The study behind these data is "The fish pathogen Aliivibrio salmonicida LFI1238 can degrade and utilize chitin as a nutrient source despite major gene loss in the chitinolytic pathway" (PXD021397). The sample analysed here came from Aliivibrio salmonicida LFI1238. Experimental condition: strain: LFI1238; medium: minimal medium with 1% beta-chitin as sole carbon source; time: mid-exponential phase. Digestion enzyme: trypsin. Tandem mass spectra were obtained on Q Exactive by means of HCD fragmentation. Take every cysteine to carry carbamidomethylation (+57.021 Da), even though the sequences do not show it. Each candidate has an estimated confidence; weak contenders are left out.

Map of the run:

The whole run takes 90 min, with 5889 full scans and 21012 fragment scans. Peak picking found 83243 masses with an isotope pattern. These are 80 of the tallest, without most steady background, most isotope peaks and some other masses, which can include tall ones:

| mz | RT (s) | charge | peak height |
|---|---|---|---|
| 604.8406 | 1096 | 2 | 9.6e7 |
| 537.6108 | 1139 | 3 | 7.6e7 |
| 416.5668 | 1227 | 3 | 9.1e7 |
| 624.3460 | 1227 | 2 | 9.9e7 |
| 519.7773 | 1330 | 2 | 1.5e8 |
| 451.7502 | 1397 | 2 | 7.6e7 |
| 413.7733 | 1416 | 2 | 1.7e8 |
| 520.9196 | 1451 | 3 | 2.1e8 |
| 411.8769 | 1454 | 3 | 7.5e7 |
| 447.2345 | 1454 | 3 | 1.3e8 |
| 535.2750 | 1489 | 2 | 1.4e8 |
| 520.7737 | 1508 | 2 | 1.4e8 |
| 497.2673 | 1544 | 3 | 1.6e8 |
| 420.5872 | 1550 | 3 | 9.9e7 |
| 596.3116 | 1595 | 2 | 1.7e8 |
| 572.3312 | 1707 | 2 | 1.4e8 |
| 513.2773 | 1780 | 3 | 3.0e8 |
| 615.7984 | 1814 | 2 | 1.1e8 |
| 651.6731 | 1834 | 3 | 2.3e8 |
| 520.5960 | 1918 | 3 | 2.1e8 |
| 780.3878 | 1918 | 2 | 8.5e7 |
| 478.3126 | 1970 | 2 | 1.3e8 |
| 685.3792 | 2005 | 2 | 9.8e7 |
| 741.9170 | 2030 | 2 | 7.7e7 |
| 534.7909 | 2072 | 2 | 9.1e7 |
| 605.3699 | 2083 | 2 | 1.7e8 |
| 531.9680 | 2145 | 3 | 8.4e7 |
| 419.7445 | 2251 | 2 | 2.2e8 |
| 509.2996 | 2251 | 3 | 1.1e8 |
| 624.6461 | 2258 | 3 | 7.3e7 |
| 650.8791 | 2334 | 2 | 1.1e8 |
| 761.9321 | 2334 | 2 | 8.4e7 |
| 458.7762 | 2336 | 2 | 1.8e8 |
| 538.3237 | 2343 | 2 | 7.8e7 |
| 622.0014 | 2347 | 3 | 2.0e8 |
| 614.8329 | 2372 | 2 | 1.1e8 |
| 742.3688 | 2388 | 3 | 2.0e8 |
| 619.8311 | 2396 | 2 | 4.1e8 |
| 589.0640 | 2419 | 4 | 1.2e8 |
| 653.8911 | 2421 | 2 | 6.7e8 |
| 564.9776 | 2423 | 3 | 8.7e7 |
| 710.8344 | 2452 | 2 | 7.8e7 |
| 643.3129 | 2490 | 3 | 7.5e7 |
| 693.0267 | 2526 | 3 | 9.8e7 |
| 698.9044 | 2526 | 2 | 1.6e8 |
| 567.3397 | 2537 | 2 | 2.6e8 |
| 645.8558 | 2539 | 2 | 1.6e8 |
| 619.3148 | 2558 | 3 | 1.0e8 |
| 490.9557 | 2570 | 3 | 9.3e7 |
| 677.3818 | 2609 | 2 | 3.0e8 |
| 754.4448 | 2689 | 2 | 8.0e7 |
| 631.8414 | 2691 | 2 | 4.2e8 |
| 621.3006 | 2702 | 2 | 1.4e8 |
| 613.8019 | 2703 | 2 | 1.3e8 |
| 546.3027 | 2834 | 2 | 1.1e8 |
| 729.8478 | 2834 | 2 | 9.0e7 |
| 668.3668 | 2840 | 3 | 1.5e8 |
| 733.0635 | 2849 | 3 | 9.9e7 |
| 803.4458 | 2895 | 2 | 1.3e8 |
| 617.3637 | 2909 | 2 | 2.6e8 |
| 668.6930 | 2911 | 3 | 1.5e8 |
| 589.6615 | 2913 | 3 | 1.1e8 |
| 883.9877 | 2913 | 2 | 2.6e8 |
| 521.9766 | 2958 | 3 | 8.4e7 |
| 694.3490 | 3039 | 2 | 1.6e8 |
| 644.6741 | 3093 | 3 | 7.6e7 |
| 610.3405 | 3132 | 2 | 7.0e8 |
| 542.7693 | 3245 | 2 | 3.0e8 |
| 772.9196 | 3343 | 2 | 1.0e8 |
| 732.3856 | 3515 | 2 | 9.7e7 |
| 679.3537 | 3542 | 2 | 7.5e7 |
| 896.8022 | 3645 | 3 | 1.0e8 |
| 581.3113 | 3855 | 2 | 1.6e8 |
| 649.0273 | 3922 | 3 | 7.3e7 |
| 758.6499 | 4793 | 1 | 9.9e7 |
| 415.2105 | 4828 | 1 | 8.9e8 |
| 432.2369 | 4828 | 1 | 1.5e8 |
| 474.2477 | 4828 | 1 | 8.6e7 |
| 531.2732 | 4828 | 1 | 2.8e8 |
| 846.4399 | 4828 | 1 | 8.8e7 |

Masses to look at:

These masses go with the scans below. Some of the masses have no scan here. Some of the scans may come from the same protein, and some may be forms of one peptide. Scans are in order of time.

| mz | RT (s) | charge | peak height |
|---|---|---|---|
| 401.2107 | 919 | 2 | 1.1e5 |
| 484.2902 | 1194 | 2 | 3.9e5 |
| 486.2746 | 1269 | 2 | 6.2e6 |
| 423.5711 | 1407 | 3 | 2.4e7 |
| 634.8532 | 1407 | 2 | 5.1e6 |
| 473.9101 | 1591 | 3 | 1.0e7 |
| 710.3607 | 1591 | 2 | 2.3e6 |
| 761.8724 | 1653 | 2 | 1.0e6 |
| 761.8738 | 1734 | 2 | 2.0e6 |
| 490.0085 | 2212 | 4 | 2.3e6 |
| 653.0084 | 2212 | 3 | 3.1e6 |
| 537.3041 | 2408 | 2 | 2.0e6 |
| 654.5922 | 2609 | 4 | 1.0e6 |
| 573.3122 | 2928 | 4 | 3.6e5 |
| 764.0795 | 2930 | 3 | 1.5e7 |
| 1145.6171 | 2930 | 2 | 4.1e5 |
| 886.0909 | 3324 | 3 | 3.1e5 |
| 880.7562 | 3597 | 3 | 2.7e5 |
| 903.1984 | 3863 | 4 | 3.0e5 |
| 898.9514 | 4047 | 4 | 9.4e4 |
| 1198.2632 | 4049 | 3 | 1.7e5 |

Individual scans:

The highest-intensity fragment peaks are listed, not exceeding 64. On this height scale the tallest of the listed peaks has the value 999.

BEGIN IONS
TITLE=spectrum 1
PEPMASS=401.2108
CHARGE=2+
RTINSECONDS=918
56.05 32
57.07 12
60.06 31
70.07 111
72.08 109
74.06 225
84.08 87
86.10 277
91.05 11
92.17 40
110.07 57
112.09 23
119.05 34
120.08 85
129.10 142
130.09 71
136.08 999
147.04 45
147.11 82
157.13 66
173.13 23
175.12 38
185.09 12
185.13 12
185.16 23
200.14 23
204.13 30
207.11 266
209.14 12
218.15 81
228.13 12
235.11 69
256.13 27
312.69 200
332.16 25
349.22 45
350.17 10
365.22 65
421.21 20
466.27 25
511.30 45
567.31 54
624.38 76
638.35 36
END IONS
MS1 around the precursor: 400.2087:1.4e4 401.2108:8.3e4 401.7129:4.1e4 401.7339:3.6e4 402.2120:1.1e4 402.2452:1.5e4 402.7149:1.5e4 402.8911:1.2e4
Peak annotations:
147.11: y(1) +K
218.15: y(2) +A
365.22: y(3) +F
466.27: y(4) +T
567.31: y(5) +T
638.35: y(6) +A
235.11: b(2) +YA
129.10: y(1)-H2O
130.09: y(1)-NH3
200.14: y(2)-H2O
207.11: a(2)
332.16: internal TTF-H2O
350.17: internal TTF
421.21: internal ATTF
74.06: T immonium
84.08: K-NH3 immonium
120.08: F immonium
136.08: Y immonium
Match: YATTFAK
ID confidence: high, 99%

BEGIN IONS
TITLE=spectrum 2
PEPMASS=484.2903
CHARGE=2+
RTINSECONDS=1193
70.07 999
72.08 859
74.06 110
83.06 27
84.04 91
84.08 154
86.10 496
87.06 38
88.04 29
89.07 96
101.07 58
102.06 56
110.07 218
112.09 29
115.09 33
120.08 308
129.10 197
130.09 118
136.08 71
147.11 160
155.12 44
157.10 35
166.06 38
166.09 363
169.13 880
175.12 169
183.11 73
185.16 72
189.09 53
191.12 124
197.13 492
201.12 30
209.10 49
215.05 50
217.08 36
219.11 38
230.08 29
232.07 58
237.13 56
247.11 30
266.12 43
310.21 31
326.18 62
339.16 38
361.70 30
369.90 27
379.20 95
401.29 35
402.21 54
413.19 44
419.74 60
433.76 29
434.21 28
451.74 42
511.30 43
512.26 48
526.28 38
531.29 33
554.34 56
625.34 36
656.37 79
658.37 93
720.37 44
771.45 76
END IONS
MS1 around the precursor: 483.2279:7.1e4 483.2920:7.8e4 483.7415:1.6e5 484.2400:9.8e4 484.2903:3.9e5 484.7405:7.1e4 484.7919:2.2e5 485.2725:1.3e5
Peak annotations:
147.11: y(1) +K
511.30: y(5)
658.37: y(6) +F
771.45: y(7) +I
197.13: b(2) +PV
310.21: b(3) +I
326.18: b(6)(2+) +FGH
361.70: b(7)(2+) +A
129.10: y(1)-H2O
130.09: y(1)-NH3
169.13: a(2)
209.10: internal HA
266.12: internal GHA
413.19: internal FGHA
70.07: P immonium
72.08: V immonium
84.08: K-NH3 immonium
86.10: L/I immonium
110.07: H immonium
120.08: F immonium
Match: PVIFGHAVK
ID confidence: high, 98%

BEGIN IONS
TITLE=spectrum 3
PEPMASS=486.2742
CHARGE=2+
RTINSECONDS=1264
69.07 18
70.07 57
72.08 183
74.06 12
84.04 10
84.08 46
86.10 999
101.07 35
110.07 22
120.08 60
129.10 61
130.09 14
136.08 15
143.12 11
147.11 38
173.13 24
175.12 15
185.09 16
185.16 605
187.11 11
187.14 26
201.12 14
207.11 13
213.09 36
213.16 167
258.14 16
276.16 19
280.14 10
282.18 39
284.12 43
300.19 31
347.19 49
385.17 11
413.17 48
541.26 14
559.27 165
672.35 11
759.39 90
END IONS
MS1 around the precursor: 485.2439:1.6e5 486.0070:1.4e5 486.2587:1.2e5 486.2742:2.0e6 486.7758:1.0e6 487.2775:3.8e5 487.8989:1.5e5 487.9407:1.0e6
Peak annotations:
147.11: y(1) +K
276.16: y(2) +E
347.19: y(3) +A
559.27: y(5) +PD
280.14: y(5)(2+)
672.35: y(6) +L
759.39: y(7) +S
213.16: b(2) +IV
300.19: b(3) +S
129.10: y(1)-H2O
130.09: y(1)-NH3
258.14: y(2)-H2O
541.26: y(5)-H2O
282.18: b(3)-H2O
185.16: a(2)
173.13: internal SL-CO
185.09: internal PD-CO
187.11: internal VS
201.12: internal SL
213.09: internal PD
284.12: internal PDA
413.17: internal PDAE
70.07: P immonium
72.08: V immonium
84.04: E-H2O immonium
84.08: K-NH3 immonium
86.10: L/I immonium
Match: IVSLPDAEK
ID confidence: high, 99%

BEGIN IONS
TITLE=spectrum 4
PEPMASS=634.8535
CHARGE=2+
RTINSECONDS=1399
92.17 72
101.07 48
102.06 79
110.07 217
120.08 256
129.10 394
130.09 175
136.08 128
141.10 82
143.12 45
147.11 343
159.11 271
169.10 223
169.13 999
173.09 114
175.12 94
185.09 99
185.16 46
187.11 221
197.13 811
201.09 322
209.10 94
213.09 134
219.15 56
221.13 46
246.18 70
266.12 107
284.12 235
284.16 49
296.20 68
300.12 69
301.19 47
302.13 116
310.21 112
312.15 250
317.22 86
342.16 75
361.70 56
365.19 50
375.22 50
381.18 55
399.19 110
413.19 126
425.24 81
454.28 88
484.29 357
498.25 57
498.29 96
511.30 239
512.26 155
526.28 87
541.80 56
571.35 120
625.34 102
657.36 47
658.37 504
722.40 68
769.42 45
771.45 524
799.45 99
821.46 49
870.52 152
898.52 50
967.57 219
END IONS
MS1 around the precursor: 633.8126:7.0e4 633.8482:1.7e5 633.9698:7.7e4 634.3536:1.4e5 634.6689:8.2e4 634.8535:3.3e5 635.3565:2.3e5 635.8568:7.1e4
Compared with scan 2, the neutral mass is about 301.13 Da heavier. Recurring here: that scan's y(1), y(5), y(6) and y(7). Moved by the same mass, divided by the ion's charge: scan 2's b(2) to 498.25 (b(5) here), b(7)(2+) to 512.26 (b(10)(2+) here).
Peak annotations:
147.11: y(1) +K
246.18: y(2) +V
317.22: y(3) +A
454.28: y(4) +H
511.30: y(5) +G
658.37: y(6) +F
771.45: y(7) +I
870.52: y(8) +V
967.57: y(9) +P
484.29: y(9)(2+)
541.80: y(10)(2+) +D
187.11: b(2) +VS
302.13: b(3) +D
399.19: b(4) +P
498.25: b(5) +V
512.26: b(10)(2+)
129.10: y(1)-H2O
130.09: y(1)-NH3
169.10: b(2)-H2O
284.12: b(3)-H2O
381.18: b(4)-H2O
159.11: a(2)
169.13: internal PV-CO
185.09: internal DP-CO
197.13: internal PV
209.10: internal HA
213.09: internal DP
266.12: internal GHA
300.12: internal SDP
310.21: internal PVI
312.15: internal DPV
342.16: internal FGH
365.19: internal GHAV
413.19: internal FGHA
425.24: internal DPVI
110.07: H immonium
120.08: F immonium
Match: VSDPVIFGHAVK
ID confidence: high, 99%
Likely interfering peptide: AEAPVVEPVVEK [z=2] - b(2) 201.09, y(3) 375.22, y(5) 571.35, y(7) 799.45, y(8) 898.52

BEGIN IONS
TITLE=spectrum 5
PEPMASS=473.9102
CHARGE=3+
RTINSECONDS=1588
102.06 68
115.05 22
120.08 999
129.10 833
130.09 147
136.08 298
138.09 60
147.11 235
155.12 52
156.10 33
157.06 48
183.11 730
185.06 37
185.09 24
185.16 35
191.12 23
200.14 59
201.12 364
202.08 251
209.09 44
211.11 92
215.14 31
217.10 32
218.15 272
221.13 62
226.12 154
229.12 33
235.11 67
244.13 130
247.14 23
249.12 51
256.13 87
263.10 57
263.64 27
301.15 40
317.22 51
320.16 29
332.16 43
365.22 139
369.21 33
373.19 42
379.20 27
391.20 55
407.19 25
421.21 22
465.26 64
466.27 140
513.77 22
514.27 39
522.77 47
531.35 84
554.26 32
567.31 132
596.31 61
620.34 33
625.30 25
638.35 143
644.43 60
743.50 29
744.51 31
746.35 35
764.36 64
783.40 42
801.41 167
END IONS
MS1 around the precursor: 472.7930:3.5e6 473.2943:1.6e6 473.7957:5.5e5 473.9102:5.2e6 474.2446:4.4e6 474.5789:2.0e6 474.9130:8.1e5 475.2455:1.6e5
Relative to scan 1, the neutral mass is about 618.30 Da heavier. Shared peaks include that scan's y(1), y(2), y(3), y(4), y(5) and y(6).
Peak annotations:
147.11: y(1) +K
218.15: y(2) +A
365.22: y(3) +F
183.11: y(3)(2+)
466.27: y(4) +T
567.31: y(5) +T
638.35: y(6) +A
801.41: y(7) +Y
465.26: y(8)(2+) +K
522.77: y(9)(2+) +D
596.31: y(10)(2+) +F
229.12: b(2) +EV
129.10: y(1)-H2O
130.09: y(1)-NH3
200.14: y(2)-H2O
620.34: y(6)-H2O
783.40: y(7)-H2O
513.77: y(9)-H2O(2+)
211.11: b(2)-H2O
301.15: b(5)-H2O(2+)
764.36: b(6)-H2O
102.06: a(1)
201.12: a(2)
221.13: internal TF-CO
235.11: internal YA
244.13: internal DK
247.14: internal VF
249.12: internal TF
263.10: internal FD
320.16: internal TFA
391.20: internal FDK
407.19: internal DKY
421.21: internal ATTF
554.26: internal FDKY
120.08: F immonium
136.08: Y immonium
Match: EVFDKYATTFAK
ID confidence: high, 99%

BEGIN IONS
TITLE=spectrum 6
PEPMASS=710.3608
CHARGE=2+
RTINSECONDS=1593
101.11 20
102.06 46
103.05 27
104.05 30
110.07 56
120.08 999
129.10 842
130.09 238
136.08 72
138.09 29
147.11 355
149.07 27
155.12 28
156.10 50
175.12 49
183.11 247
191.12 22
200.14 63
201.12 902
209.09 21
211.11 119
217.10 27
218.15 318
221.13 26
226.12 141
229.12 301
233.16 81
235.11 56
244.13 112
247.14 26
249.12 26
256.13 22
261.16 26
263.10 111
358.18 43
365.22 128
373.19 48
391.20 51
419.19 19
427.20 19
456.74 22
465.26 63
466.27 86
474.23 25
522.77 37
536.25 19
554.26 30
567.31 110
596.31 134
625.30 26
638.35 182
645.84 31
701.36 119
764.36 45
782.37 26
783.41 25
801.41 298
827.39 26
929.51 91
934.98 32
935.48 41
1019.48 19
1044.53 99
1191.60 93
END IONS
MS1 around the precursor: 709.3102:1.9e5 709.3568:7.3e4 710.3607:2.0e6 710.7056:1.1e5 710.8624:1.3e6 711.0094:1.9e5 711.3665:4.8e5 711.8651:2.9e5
Same neutral mass as scan 5, in a different charge state and at about the same time. Shared peaks include that scan's y(3), y(4), y(5), y(6), y(7), y(8)(2+), y(9)(2+) and y(10)(2+).
Peak annotations:
147.11: y(1) +K
218.15: y(2) +A
365.22: y(3) +F
466.27: y(4) +T
567.31: y(5) +T
638.35: y(6) +A
801.41: y(7) +Y
929.51: y(8) +K
465.26: y(8)(2+)
1044.53: y(9) +D
522.77: y(9)(2+)
1191.60: y(10) +F
596.31: y(10)(2+)
645.84: y(11)(2+) +V
229.12: b(2) +EV
782.37: b(6)
129.10: y(1)-H2O
130.09: y(1)-NH3
200.14: y(2)-H2O
783.41: y(7)-H2O
456.74: y(8)-NH3(2+)
211.11: b(2)-H2O
358.18: b(3)-H2O
764.36: b(6)-H2O
102.06: a(1)
201.12: a(2)
701.36: prec-H2O(2+)
221.13: internal TF-CO
235.11: internal YA
244.13: internal DK
247.14: internal VF
249.12: internal TF
263.10: internal FD
391.20: internal FDK
554.26: internal FDKY
101.11: K immonium
120.08: F immonium
136.08: Y immonium
Match: EVFDKYATTFAK
ID confidence: high, 99%

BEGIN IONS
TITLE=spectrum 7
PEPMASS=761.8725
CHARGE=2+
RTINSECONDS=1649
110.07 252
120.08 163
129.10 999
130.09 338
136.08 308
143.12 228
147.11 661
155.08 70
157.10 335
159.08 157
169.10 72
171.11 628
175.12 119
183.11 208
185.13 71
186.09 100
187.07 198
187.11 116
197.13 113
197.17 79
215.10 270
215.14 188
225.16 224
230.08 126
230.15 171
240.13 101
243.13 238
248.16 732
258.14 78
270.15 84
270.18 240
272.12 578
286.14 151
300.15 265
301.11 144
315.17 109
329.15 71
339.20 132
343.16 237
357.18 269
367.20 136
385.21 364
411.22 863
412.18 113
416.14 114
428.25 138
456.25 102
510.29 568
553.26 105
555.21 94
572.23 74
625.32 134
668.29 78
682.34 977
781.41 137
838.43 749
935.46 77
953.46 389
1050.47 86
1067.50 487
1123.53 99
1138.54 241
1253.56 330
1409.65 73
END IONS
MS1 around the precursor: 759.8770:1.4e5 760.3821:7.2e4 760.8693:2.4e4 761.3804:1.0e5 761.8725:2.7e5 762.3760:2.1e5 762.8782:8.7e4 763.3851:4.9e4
Peak annotations:
147.11: y(1) +K
248.16: y(2) +T
411.22: y(3) +Y
510.29: y(4) +V
625.32: y(5) +D
682.34: y(6) +G
781.41: y(7) +V
838.43: y(8) +G
953.46: y(9) +N[Deamidated]
1067.50: y(10) +N
1138.54: y(11) +A
1253.56: y(12) +D
1409.65: y(14) +GV
171.11: b(2) +LG
270.18: b(3) +V
385.21: b(4) +D
456.25: b(5) +A
129.10: y(1)-H2O
130.09: y(1)-NH3
230.15: y(2)-H2O
1050.47: y(10)-NH3
367.20: b(4)-H2O
553.26: b(6)-NH3
668.29: b(7)-NH3
143.12: a(2)
428.25: a(5)
157.10: internal GV
159.08: internal DA-CO
186.09: internal AN
187.07: internal DA
187.11: internal VD-CO
215.10: internal VD
230.08: internal NN[Deamidated]
272.12: internal GVD
286.14: internal VDA
301.11: internal DAN
329.15: internal N[Deamidated]GVG
343.16: internal GVDA
416.14: internal DANN[Deamidated]
136.08: Y immonium
Match: LGVDANN[Deamidated]GVGDVYTK
ID confidence: high, 99%

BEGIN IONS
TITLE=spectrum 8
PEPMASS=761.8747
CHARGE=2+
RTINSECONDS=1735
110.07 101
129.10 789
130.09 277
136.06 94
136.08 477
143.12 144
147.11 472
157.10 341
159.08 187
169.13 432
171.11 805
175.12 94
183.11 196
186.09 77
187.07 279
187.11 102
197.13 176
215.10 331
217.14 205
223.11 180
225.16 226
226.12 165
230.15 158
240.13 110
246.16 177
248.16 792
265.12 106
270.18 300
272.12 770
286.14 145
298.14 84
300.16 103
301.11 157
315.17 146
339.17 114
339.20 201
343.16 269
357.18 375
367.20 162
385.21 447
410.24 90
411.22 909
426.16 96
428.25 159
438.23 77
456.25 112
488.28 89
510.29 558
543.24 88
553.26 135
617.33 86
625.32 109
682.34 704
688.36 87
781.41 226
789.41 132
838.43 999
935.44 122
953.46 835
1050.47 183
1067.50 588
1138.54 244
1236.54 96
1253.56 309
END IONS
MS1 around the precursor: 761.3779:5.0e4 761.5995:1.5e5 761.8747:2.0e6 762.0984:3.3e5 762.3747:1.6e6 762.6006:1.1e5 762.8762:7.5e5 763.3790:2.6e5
Same precursor as scan 7. The peaks in common include that scan's y(5), y(6), y(7), y(8), y(9), y(10), y(11) and y(12).
Peak annotations:
147.11: y(1) +K
248.16: y(2) +T
411.22: y(3) +Y
510.29: y(4) +V
625.32: y(5) +D
682.34: y(6) +G
781.41: y(7) +V
838.43: y(8) +G
953.46: y(9) +N[Deamidated]
1067.50: y(10) +N
1138.54: y(11) +A
1253.56: y(12) +D
171.11: b(2) +LG
270.18: b(3) +V
385.21: b(4) +D
456.25: b(5) +A
129.10: y(1)-H2O
130.09: y(1)-NH3
230.15: y(2)-H2O
935.44: y(9)-H2O
1050.47: y(10)-NH3
1236.54: y(12)-NH3
367.20: b(4)-H2O
438.23: b(5)-H2O
553.26: b(6)-NH3
143.12: a(2)
428.25: a(5)
157.10: internal GV
159.08: internal DA-CO
186.09: internal AN
187.07: internal DA
187.11: internal VD-CO
215.10: internal VD
265.12: internal YT
272.12: internal GVD
286.14: internal VDA
301.11: internal DAN
343.16: internal GVDA
136.08: Y immonium
Match: LGVDANN[Deamidated]GVGDVYTK
ID confidence: high, 99%

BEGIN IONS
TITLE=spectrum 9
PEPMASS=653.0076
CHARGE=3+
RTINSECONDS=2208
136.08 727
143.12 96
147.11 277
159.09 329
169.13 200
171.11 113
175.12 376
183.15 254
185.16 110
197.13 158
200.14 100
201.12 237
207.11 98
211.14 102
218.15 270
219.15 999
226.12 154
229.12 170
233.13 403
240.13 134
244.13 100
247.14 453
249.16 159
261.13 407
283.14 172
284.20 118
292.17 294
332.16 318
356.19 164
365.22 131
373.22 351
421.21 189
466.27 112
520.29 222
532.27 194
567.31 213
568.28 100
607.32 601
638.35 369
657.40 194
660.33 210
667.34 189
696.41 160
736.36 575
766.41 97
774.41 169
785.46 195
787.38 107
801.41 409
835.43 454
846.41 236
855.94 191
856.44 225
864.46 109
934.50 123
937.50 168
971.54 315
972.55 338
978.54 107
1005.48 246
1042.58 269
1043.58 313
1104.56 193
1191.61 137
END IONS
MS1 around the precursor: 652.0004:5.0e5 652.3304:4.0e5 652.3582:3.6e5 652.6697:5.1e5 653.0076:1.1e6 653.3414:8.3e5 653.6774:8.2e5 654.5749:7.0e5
Against scan 5, the neutral mass is about 537.29 Da heavier. Recurring here: scan 5's y(1), y(2), y(3), y(4), y(5), y(6) and y(7). Moved by the same mass: scan 5's b(2) to 766.41 (b(6) here).
Peak annotations:
147.11: y(1) +K
218.15: y(2) +A
365.22: y(3) +F
466.27: y(4) +T
567.31: y(5) +T
638.35: y(6) +A
801.41: y(7) +Y
1191.61: y(10) +FDK
774.41: y(13)(2+) +KEV
855.94: y(14)(2+) +Y
247.14: b(2) +VF
667.34: b(5) +YKE
766.41: b(6) +V
660.33: b(10)(2+)
200.14: y(2)-H2O
201.12: y(2)-NH3
520.29: b(4)-H2O
219.15: a(2)
421.21: internal YKE
568.28: internal FYKE
136.08: Y immonium
856.44: y(14)(2+) M+1
Match: VFYKEVFDKYATTFAK
ID confidence: high, 99%

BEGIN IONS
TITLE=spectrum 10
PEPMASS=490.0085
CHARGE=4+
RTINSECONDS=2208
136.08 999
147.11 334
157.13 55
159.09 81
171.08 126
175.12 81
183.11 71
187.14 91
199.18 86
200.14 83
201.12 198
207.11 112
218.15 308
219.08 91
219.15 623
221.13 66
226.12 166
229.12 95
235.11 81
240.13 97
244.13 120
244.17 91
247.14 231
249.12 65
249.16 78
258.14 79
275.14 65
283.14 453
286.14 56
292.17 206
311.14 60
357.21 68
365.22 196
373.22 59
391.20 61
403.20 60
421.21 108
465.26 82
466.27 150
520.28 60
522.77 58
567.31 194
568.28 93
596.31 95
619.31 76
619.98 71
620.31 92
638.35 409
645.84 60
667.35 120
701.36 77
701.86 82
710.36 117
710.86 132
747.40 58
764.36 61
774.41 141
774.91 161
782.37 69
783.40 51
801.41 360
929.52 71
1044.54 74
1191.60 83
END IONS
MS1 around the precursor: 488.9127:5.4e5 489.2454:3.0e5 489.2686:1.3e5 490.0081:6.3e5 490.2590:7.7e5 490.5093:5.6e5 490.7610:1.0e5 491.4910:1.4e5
The same neutral mass as scan 9, in a different charge state and at about the same time. The peaks in common include that scan's y(2), y(3), y(4), y(5), y(6), y(7), y(10) and y(13)(2+).
Peak annotations:
147.11: y(1) +K
218.15: y(2) +A
365.22: y(3) +F
183.11: y(3)(2+)
466.27: y(4) +T
567.31: y(5) +T
638.35: y(6) +A
801.41: y(7) +Y
929.52: y(8) +K
465.26: y(8)(2+)
1044.54: y(9) +D
522.77: y(9)(2+)
1191.60: y(10) +F
596.31: y(10)(2+)
645.84: y(11)(2+) +V
710.36: y(12)(2+) +E
774.41: y(13)(2+) +K
619.98: y(15)(3+) +FY
247.14: b(2) +VF
667.35: b(5) +YKE
200.14: y(2)-H2O
201.12: y(2)-NH3
783.40: y(7)-H2O
701.36: y(12)-H2O(2+)
219.15: a(2)
207.11: internal YA-CO
221.13: internal TF-CO
229.12: internal EV
235.11: internal YA
240.13: internal KE-H2O
244.13: internal DK
249.12: internal TF
258.14: internal KE
283.14: internal FY-CO
292.17: internal YK
311.14: internal FY
357.21: internal KEV
391.20: internal FDK
403.20: internal YKE-H2O
421.21: internal YKE
520.28: internal YKEV
568.28: internal FYKE
136.08: Y immonium
701.86: y(12)-H2O(2+) M+1
710.86: y(12)(2+) M+1
774.91: y(13)(2+) M+1
Match: VFYKEVFDKYATTFAK
ID confidence: high, 99%

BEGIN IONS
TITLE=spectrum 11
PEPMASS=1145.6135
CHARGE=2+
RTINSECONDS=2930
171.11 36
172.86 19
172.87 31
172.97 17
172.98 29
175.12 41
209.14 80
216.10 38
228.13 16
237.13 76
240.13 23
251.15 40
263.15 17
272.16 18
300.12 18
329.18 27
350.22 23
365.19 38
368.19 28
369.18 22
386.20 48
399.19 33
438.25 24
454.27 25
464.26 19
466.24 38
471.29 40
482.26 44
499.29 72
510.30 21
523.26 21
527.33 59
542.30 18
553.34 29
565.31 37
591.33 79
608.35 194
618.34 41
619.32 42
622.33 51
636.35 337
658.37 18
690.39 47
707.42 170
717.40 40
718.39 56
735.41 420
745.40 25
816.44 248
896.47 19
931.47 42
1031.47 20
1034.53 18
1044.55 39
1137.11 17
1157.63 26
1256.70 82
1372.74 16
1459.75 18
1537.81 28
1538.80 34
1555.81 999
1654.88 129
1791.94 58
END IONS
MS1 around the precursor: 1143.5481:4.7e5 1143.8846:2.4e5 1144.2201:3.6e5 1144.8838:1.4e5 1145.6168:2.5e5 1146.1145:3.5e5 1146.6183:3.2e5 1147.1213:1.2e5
Peak annotations:
175.12: y(1) +R
527.33: y(5)
658.37: y(6) +M
745.40: y(7) +S
816.44: y(8) +A
931.47: y(9) +D
1044.55: y(10) +I
1157.63: y(11) +I
1256.70: y(12) +V
1555.81: y(15) +PSD
1654.88: y(16) +V
1791.94: y(17) +H
896.47: y(17)(2+)
171.11: b(2) +GI
272.16: b(3) +T
386.20: b(4) +N
499.29: b(5) +L
636.35: b(6) +H
735.41: b(7) +V
1034.53: b(10) +PSD
510.30: y(5)-NH3
1537.81: y(15)-H2O
1538.80: y(15)-NH3
368.19: b(4)-H2O
369.18: b(4)-NH3
482.26: b(5)-NH3
618.34: b(6)-H2O
619.32: b(6)-NH3
717.40: b(7)-H2O
718.39: b(7)-NH3
471.29: a(5)
608.35: a(6)
707.42: a(7)
1137.11: prec-NH3(2+)
209.14: internal HV-CO
216.10: internal TN
228.13: internal NL
237.13: internal HV
240.13: internal PAA
251.15: internal LH
300.12: internal PSD
329.18: internal ITN
350.22: internal LHV
365.19: internal NLH
399.19: internal VPSD
464.26: internal NLHV
466.24: internal TNLH
Match: GITNLHVPSDVIIDASMPAALR
ID confidence: high, 99%

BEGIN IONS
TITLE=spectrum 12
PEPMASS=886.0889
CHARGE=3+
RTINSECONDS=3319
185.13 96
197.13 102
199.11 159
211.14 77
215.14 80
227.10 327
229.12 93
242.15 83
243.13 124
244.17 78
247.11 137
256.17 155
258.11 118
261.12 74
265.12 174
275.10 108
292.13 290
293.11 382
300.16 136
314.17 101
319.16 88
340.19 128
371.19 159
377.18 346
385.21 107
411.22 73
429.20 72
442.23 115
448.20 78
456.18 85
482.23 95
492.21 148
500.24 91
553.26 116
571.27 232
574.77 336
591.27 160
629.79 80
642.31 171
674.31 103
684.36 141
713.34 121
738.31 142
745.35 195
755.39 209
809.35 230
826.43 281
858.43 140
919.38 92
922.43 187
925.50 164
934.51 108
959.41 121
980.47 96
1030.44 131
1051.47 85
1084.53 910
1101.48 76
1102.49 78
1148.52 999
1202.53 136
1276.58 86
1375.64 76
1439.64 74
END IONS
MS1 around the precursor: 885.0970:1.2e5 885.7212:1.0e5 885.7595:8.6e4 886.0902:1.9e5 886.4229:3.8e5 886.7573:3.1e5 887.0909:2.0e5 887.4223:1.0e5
Peak annotations:
377.18: y(3) +SDR
492.21: y(4) +D
591.27: y(5) +V
738.31: y(6) +M[Oxidation]
809.35: y(7) +A
922.43: y(8) +L
1051.47: y(9) +E
1148.52: y(10) +P
574.77: y(10)(2+)
1276.58: y(11) +Q
1439.64: y(12) +Y
256.17: b(3) +AAI
385.21: b(4) +E
571.27: b(6) +AD
684.36: b(7) +L
755.39: b(8) +A
826.43: b(9) +A
925.50: b(10) +V
674.31: y(6)-CH4SO
745.35: y(7)-CH4SO
858.43: y(8)-CH4SO
1084.53: y(10)-CH4SO
629.79: y(11)-H2O(2+)
1375.64: y(12)-CH4SO
553.26: b(6)-H2O
185.13: internal AI
199.11: internal PE-CO
215.14: internal IE-CO
227.10: internal PE
229.12: internal DL
242.15: internal AAV
243.13: internal IE
265.12: internal YE-CO
275.10: internal YE-H2O
292.13: internal YQ
293.11: internal YE
300.16: internal ADL
314.17: internal AIE
340.19: internal PEL
371.19: internal ADLA
411.22: internal PELA
429.20: internal IEAD
456.18: internal YEY
Match: AAIEADLAAVYEYQPELAM[Oxidation]VDSDR
ID confidence: fairly high, 95%

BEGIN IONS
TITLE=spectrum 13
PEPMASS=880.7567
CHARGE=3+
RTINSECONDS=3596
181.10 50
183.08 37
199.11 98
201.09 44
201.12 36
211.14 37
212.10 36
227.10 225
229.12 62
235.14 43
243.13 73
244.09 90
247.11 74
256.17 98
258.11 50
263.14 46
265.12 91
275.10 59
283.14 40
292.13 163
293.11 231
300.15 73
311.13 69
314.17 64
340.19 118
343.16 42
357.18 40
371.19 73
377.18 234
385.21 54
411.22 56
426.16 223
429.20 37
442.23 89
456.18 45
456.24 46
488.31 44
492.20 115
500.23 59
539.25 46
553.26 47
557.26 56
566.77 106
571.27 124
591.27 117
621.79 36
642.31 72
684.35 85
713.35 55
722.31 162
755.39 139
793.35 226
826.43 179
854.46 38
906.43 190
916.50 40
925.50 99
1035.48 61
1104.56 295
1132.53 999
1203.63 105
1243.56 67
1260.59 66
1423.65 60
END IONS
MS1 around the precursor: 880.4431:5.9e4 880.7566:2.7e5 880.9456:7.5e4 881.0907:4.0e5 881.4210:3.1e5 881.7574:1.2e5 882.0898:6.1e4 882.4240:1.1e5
Relative to scan 12, the neutral mass is about 16.00 Da lighter. Shared peaks include that scan's b(6), b(7), b(8), b(9), b(10), y(3), y(4) and y(5). Moved by the same mass: that scan's y(6) to 722.31, y(7) to 793.35, y(8) to 906.43, y(9) to 1035.48, y(10) to 1132.53.
Peak annotations:
377.18: y(3) +SDR
492.20: y(4) +D
591.27: y(5) +V
722.31: y(6) +M
793.35: y(7) +A
906.43: y(8) +L
1035.48: y(9) +E
1132.53: y(10) +P
566.77: y(10)(2+)
1260.59: y(11) +Q
1423.65: y(12) +Y
256.17: b(3) +AAI
385.21: b(4) +E
456.24: b(5) +A
571.27: b(6) +D
684.35: b(7) +L
755.39: b(8) +A
826.43: b(9) +A
925.50: b(10) +V
1243.56: y(11)-NH3
621.79: y(11)-H2O(2+)
553.26: b(6)-H2O
199.11: internal PE-CO
201.12: internal DL-CO
227.10: internal PE
229.12: internal DL
235.14: internal VY-CO
243.13: internal IE
263.14: internal VY
265.12: internal YE-CO
275.10: internal YE-H2O
292.13: internal YQ
293.11: internal YE
300.15: internal ADL
314.17: internal AIE
340.19: internal PEL
371.19: internal ADLA
411.22: internal PELA
429.20: internal IEAD
456.18: internal YEY
Match: AAIEADLAAVYEYQPELAMVDSDR
ID confidence: high, 99%
Likely interfering peptide: EAGADLVGMEDLAELVK [z=2] - b(2) 201.09, b(3) 258.11, y(4) 488.31, b(6) 557.26, b(8) 713.35, y(8) 916.50, y(10) 1104.56, y(11) 1203.63

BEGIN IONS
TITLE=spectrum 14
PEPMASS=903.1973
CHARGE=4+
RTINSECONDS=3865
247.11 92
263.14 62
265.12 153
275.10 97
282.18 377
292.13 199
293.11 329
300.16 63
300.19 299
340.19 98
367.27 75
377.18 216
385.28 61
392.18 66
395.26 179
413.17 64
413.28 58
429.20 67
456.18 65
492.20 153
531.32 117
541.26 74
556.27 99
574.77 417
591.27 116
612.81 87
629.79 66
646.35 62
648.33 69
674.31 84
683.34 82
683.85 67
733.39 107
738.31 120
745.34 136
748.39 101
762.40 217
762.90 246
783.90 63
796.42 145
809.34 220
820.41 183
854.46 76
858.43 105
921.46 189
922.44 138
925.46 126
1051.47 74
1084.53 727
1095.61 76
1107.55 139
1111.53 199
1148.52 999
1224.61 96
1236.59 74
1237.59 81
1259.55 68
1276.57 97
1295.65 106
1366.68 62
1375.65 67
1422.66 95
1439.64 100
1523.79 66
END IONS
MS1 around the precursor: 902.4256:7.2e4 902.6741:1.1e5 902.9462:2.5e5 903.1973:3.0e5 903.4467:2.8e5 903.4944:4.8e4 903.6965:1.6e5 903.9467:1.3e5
Peak annotations:
377.18: y(3) +SDR
492.20: y(4) +D
591.27: y(5) +V
738.31: y(6) +M[Oxidation]
809.34: y(7) +A
922.44: y(8) +L
1051.47: y(9) +E
1148.52: y(10) +P
574.77: y(10)(2+)
1276.57: y(11) +Q
1439.64: y(12) +Y
300.19: b(3) +IVS
413.28: b(4) +L
1095.61: b(11)
1523.79: b(15)
762.40: b(15)(2+)
854.46: b(17)(2+) +LA
674.31: y(6)-CH4SO
745.34: y(7)-CH4SO
858.43: y(8)-CH4SO
1084.53: y(10)-CH4SO
1259.55: y(11)-NH3
629.79: y(11)-H2O(2+)
1375.65: y(12)-CH4SO
282.18: b(3)-H2O
395.26: b(4)-H2O
385.28: a(4)
263.14: internal VY
265.12: internal YE-CO
275.10: internal YE-H2O
292.13: internal YQ
293.11: internal YE
300.16: internal ADL
340.19: internal PEL
392.18: internal VYE
413.17: internal PDAE
429.20: internal IEAD
456.18: internal YEY
541.26: internal PDAEK
762.90: b(15)(2+) M+1
Match: IVSLPDAEKAAIEADLAAVYEYQPELAM[Oxidation]VDSDR isolated at M+1
ID confidence: fairly high, 90%

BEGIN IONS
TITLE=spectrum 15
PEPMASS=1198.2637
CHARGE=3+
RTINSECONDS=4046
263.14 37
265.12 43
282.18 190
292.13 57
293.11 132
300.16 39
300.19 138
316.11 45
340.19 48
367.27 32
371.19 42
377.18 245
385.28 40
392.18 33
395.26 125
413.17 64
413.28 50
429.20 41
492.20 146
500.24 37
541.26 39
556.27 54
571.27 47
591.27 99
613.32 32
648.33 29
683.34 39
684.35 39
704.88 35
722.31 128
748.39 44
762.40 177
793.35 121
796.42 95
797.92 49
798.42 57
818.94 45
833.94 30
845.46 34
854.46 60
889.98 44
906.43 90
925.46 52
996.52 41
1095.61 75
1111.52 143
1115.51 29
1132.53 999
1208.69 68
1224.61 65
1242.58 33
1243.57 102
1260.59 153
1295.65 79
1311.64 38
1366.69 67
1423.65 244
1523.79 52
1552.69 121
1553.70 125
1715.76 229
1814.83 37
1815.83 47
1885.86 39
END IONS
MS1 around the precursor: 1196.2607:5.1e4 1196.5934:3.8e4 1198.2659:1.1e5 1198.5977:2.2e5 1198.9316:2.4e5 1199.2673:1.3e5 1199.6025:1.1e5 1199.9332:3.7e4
Relative to scan 13, this peptide measures about 952.52 Da heavier. Shared peaks include that scan's y(4), y(5), y(6), y(7), y(8), y(10), y(11) and y(12). Moved by the same mass: that scan's b(3) to 1208.69 (b(12) here), b(6) to 1523.79 (b(15) here).
Peak annotations:
377.18: y(3) +SDR
492.20: y(4) +D
591.27: y(5) +V
722.31: y(6) +M
793.35: y(7) +A
906.43: y(8) +L
1132.53: y(10) +PE
1260.59: y(11) +Q
1423.65: y(12) +Y
1552.69: y(13) +E
1715.76: y(14) +Y
1814.83: y(15) +V
1885.86: y(16) +A
300.19: b(3) +IVS
413.28: b(4) +L
1095.61: b(11)
1208.69: b(12) +I
704.88: b(14)(2+) +EA
1523.79: b(15) +D
762.40: b(15)(2+)
818.94: b(16)(2+) +L
854.46: b(17)(2+) +A
889.98: b(18)(2+) +A
1115.51: y(10)-NH3
1242.58: y(11)-H2O
1243.57: y(11)-NH3
282.18: b(3)-H2O
395.26: b(4)-H2O
845.46: b(17)-H2O(2+)
385.28: a(4)
263.14: internal VY
265.12: internal YE-CO
292.13: internal YQ
293.11: internal YE
300.16: internal ADL
316.11: internal DAE
340.19: internal PEL
371.19: internal ADLA
392.18: internal VYE
413.17: internal PDAE
429.20: internal IEAD
541.26: internal PDAEK
1553.70: y(13) M+1
1815.83: y(15) M+1
Match: IVSLPDAEKAAIEADLAAVYEYQPELAMVDSDR
ID confidence: high, 99%

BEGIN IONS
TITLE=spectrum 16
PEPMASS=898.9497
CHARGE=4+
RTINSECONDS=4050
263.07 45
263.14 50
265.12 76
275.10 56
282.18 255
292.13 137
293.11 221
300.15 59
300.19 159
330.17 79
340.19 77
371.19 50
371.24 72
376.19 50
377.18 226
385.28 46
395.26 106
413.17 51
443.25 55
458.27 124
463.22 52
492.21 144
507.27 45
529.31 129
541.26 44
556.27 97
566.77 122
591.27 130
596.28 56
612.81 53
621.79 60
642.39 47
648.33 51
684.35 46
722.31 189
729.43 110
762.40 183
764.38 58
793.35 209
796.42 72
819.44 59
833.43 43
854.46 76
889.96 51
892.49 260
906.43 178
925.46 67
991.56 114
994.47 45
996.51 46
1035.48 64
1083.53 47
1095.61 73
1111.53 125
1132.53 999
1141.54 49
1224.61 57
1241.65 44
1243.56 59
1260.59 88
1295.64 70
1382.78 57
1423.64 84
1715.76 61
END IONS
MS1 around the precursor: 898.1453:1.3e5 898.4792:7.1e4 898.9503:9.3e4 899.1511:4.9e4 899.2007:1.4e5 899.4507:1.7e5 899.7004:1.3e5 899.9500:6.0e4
Same neutral mass as scan 15, at another charge and at about the same time. Recurring here: scan 15's y(5), y(6), y(7), y(8), y(10), y(11), y(12) and y(14).
Peak annotations:
377.18: y(3) +SDR
492.21: y(4) +D
591.27: y(5) +V
722.31: y(6) +M
793.35: y(7) +A
906.43: y(8) +L
1035.48: y(9) +E
1132.53: y(10) +P
566.77: y(10)(2+)
1260.59: y(11) +Q
1423.64: y(12) +Y
1715.76: y(14) +YE
300.19: b(3) +IVS
1095.61: b(11)
762.40: b(15)(2+)
854.46: b(17)(2+) +LA
1243.56: y(11)-NH3
621.79: y(11)-H2O(2+)
282.18: b(3)-H2O
395.26: b(4)-H2O
263.14: internal VY
265.12: internal YE-CO
275.10: internal YE-H2O
292.13: internal YQ
293.11: internal YE
300.15: internal ADL
340.19: internal PEL
371.19: internal ADLA
413.17: internal PDAE
463.22: internal AVYE
541.26: internal PDAEK
Match: IVSLPDAEKAAIEADLAAVYEYQPELAMVDSDR
ID confidence: high, 99%
Likely interfering peptide: TIDLIKEDLGQIDM[Oxidation]VVYSLASPVR [z=3] - b(3) 330.17, y(3) 371.24, b(4) 443.25, y(4) 458.27, y(5) 529.31, y(6) 642.39, y(7) 729.43, y(8) 892.49, y(9) 991.56

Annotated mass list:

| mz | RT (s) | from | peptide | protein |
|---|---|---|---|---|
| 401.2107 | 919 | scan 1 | YATTFAK | icd |
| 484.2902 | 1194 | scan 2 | PVIFGHAVK | icd |
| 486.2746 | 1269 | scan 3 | IVSLPDAEK | icd |
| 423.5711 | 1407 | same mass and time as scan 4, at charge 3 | VSDPVIFGHAVK | icd |
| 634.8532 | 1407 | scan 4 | VSDPVIFGHAVK | icd |
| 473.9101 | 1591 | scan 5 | EVFDKYATTFAK | icd |
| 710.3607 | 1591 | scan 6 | EVFDKYATTFAK | icd |
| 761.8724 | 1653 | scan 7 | LGVDANN[Deamidated]GVGDVYTK | icd |
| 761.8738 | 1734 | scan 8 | LGVDANN[Deamidated]GVGDVYTK | icd |
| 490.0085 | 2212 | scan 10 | VFYKEVFDKYATTFAK | icd |
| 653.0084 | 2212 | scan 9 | VFYKEVFDKYATTFAK | icd |
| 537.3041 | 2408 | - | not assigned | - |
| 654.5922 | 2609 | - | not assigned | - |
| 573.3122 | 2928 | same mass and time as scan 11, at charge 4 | GITNLHVPSDVIIDASMPAALR | icd |
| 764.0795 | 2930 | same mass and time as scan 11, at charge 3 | GITNLHVPSDVIIDASMPAALR | icd |
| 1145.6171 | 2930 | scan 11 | GITNLHVPSDVIIDASMPAALR | icd |
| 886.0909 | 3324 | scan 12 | AAIEADLAAVYEYQPELAM[Oxidation]VDSDR | icd |
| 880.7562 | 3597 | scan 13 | AAIEADLAAVYEYQPELAMVDSDR | icd |
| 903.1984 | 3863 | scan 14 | IVSLPDAEKAAIEADLAAVYEYQPELAM[Oxidation]VDSDR isolated at M+1 | icd |
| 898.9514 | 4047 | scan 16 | IVSLPDAEKAAIEADLAAVYEYQPELAMVDSDR | icd |
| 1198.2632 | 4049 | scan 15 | IVSLPDAEKAAIEADLAAVYEYQPELAMVDSDR | icd |

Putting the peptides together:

- Scans 1, 2, 3, 4, 5, 6, 7, 8, 9, 10, 11, 12, 13, 14, 15 and 16: 10 peptides of Isocitrate dehydrogenase [NADP] (icd, B6EIM0). These scans cover residues 263-360 of its 742 residues.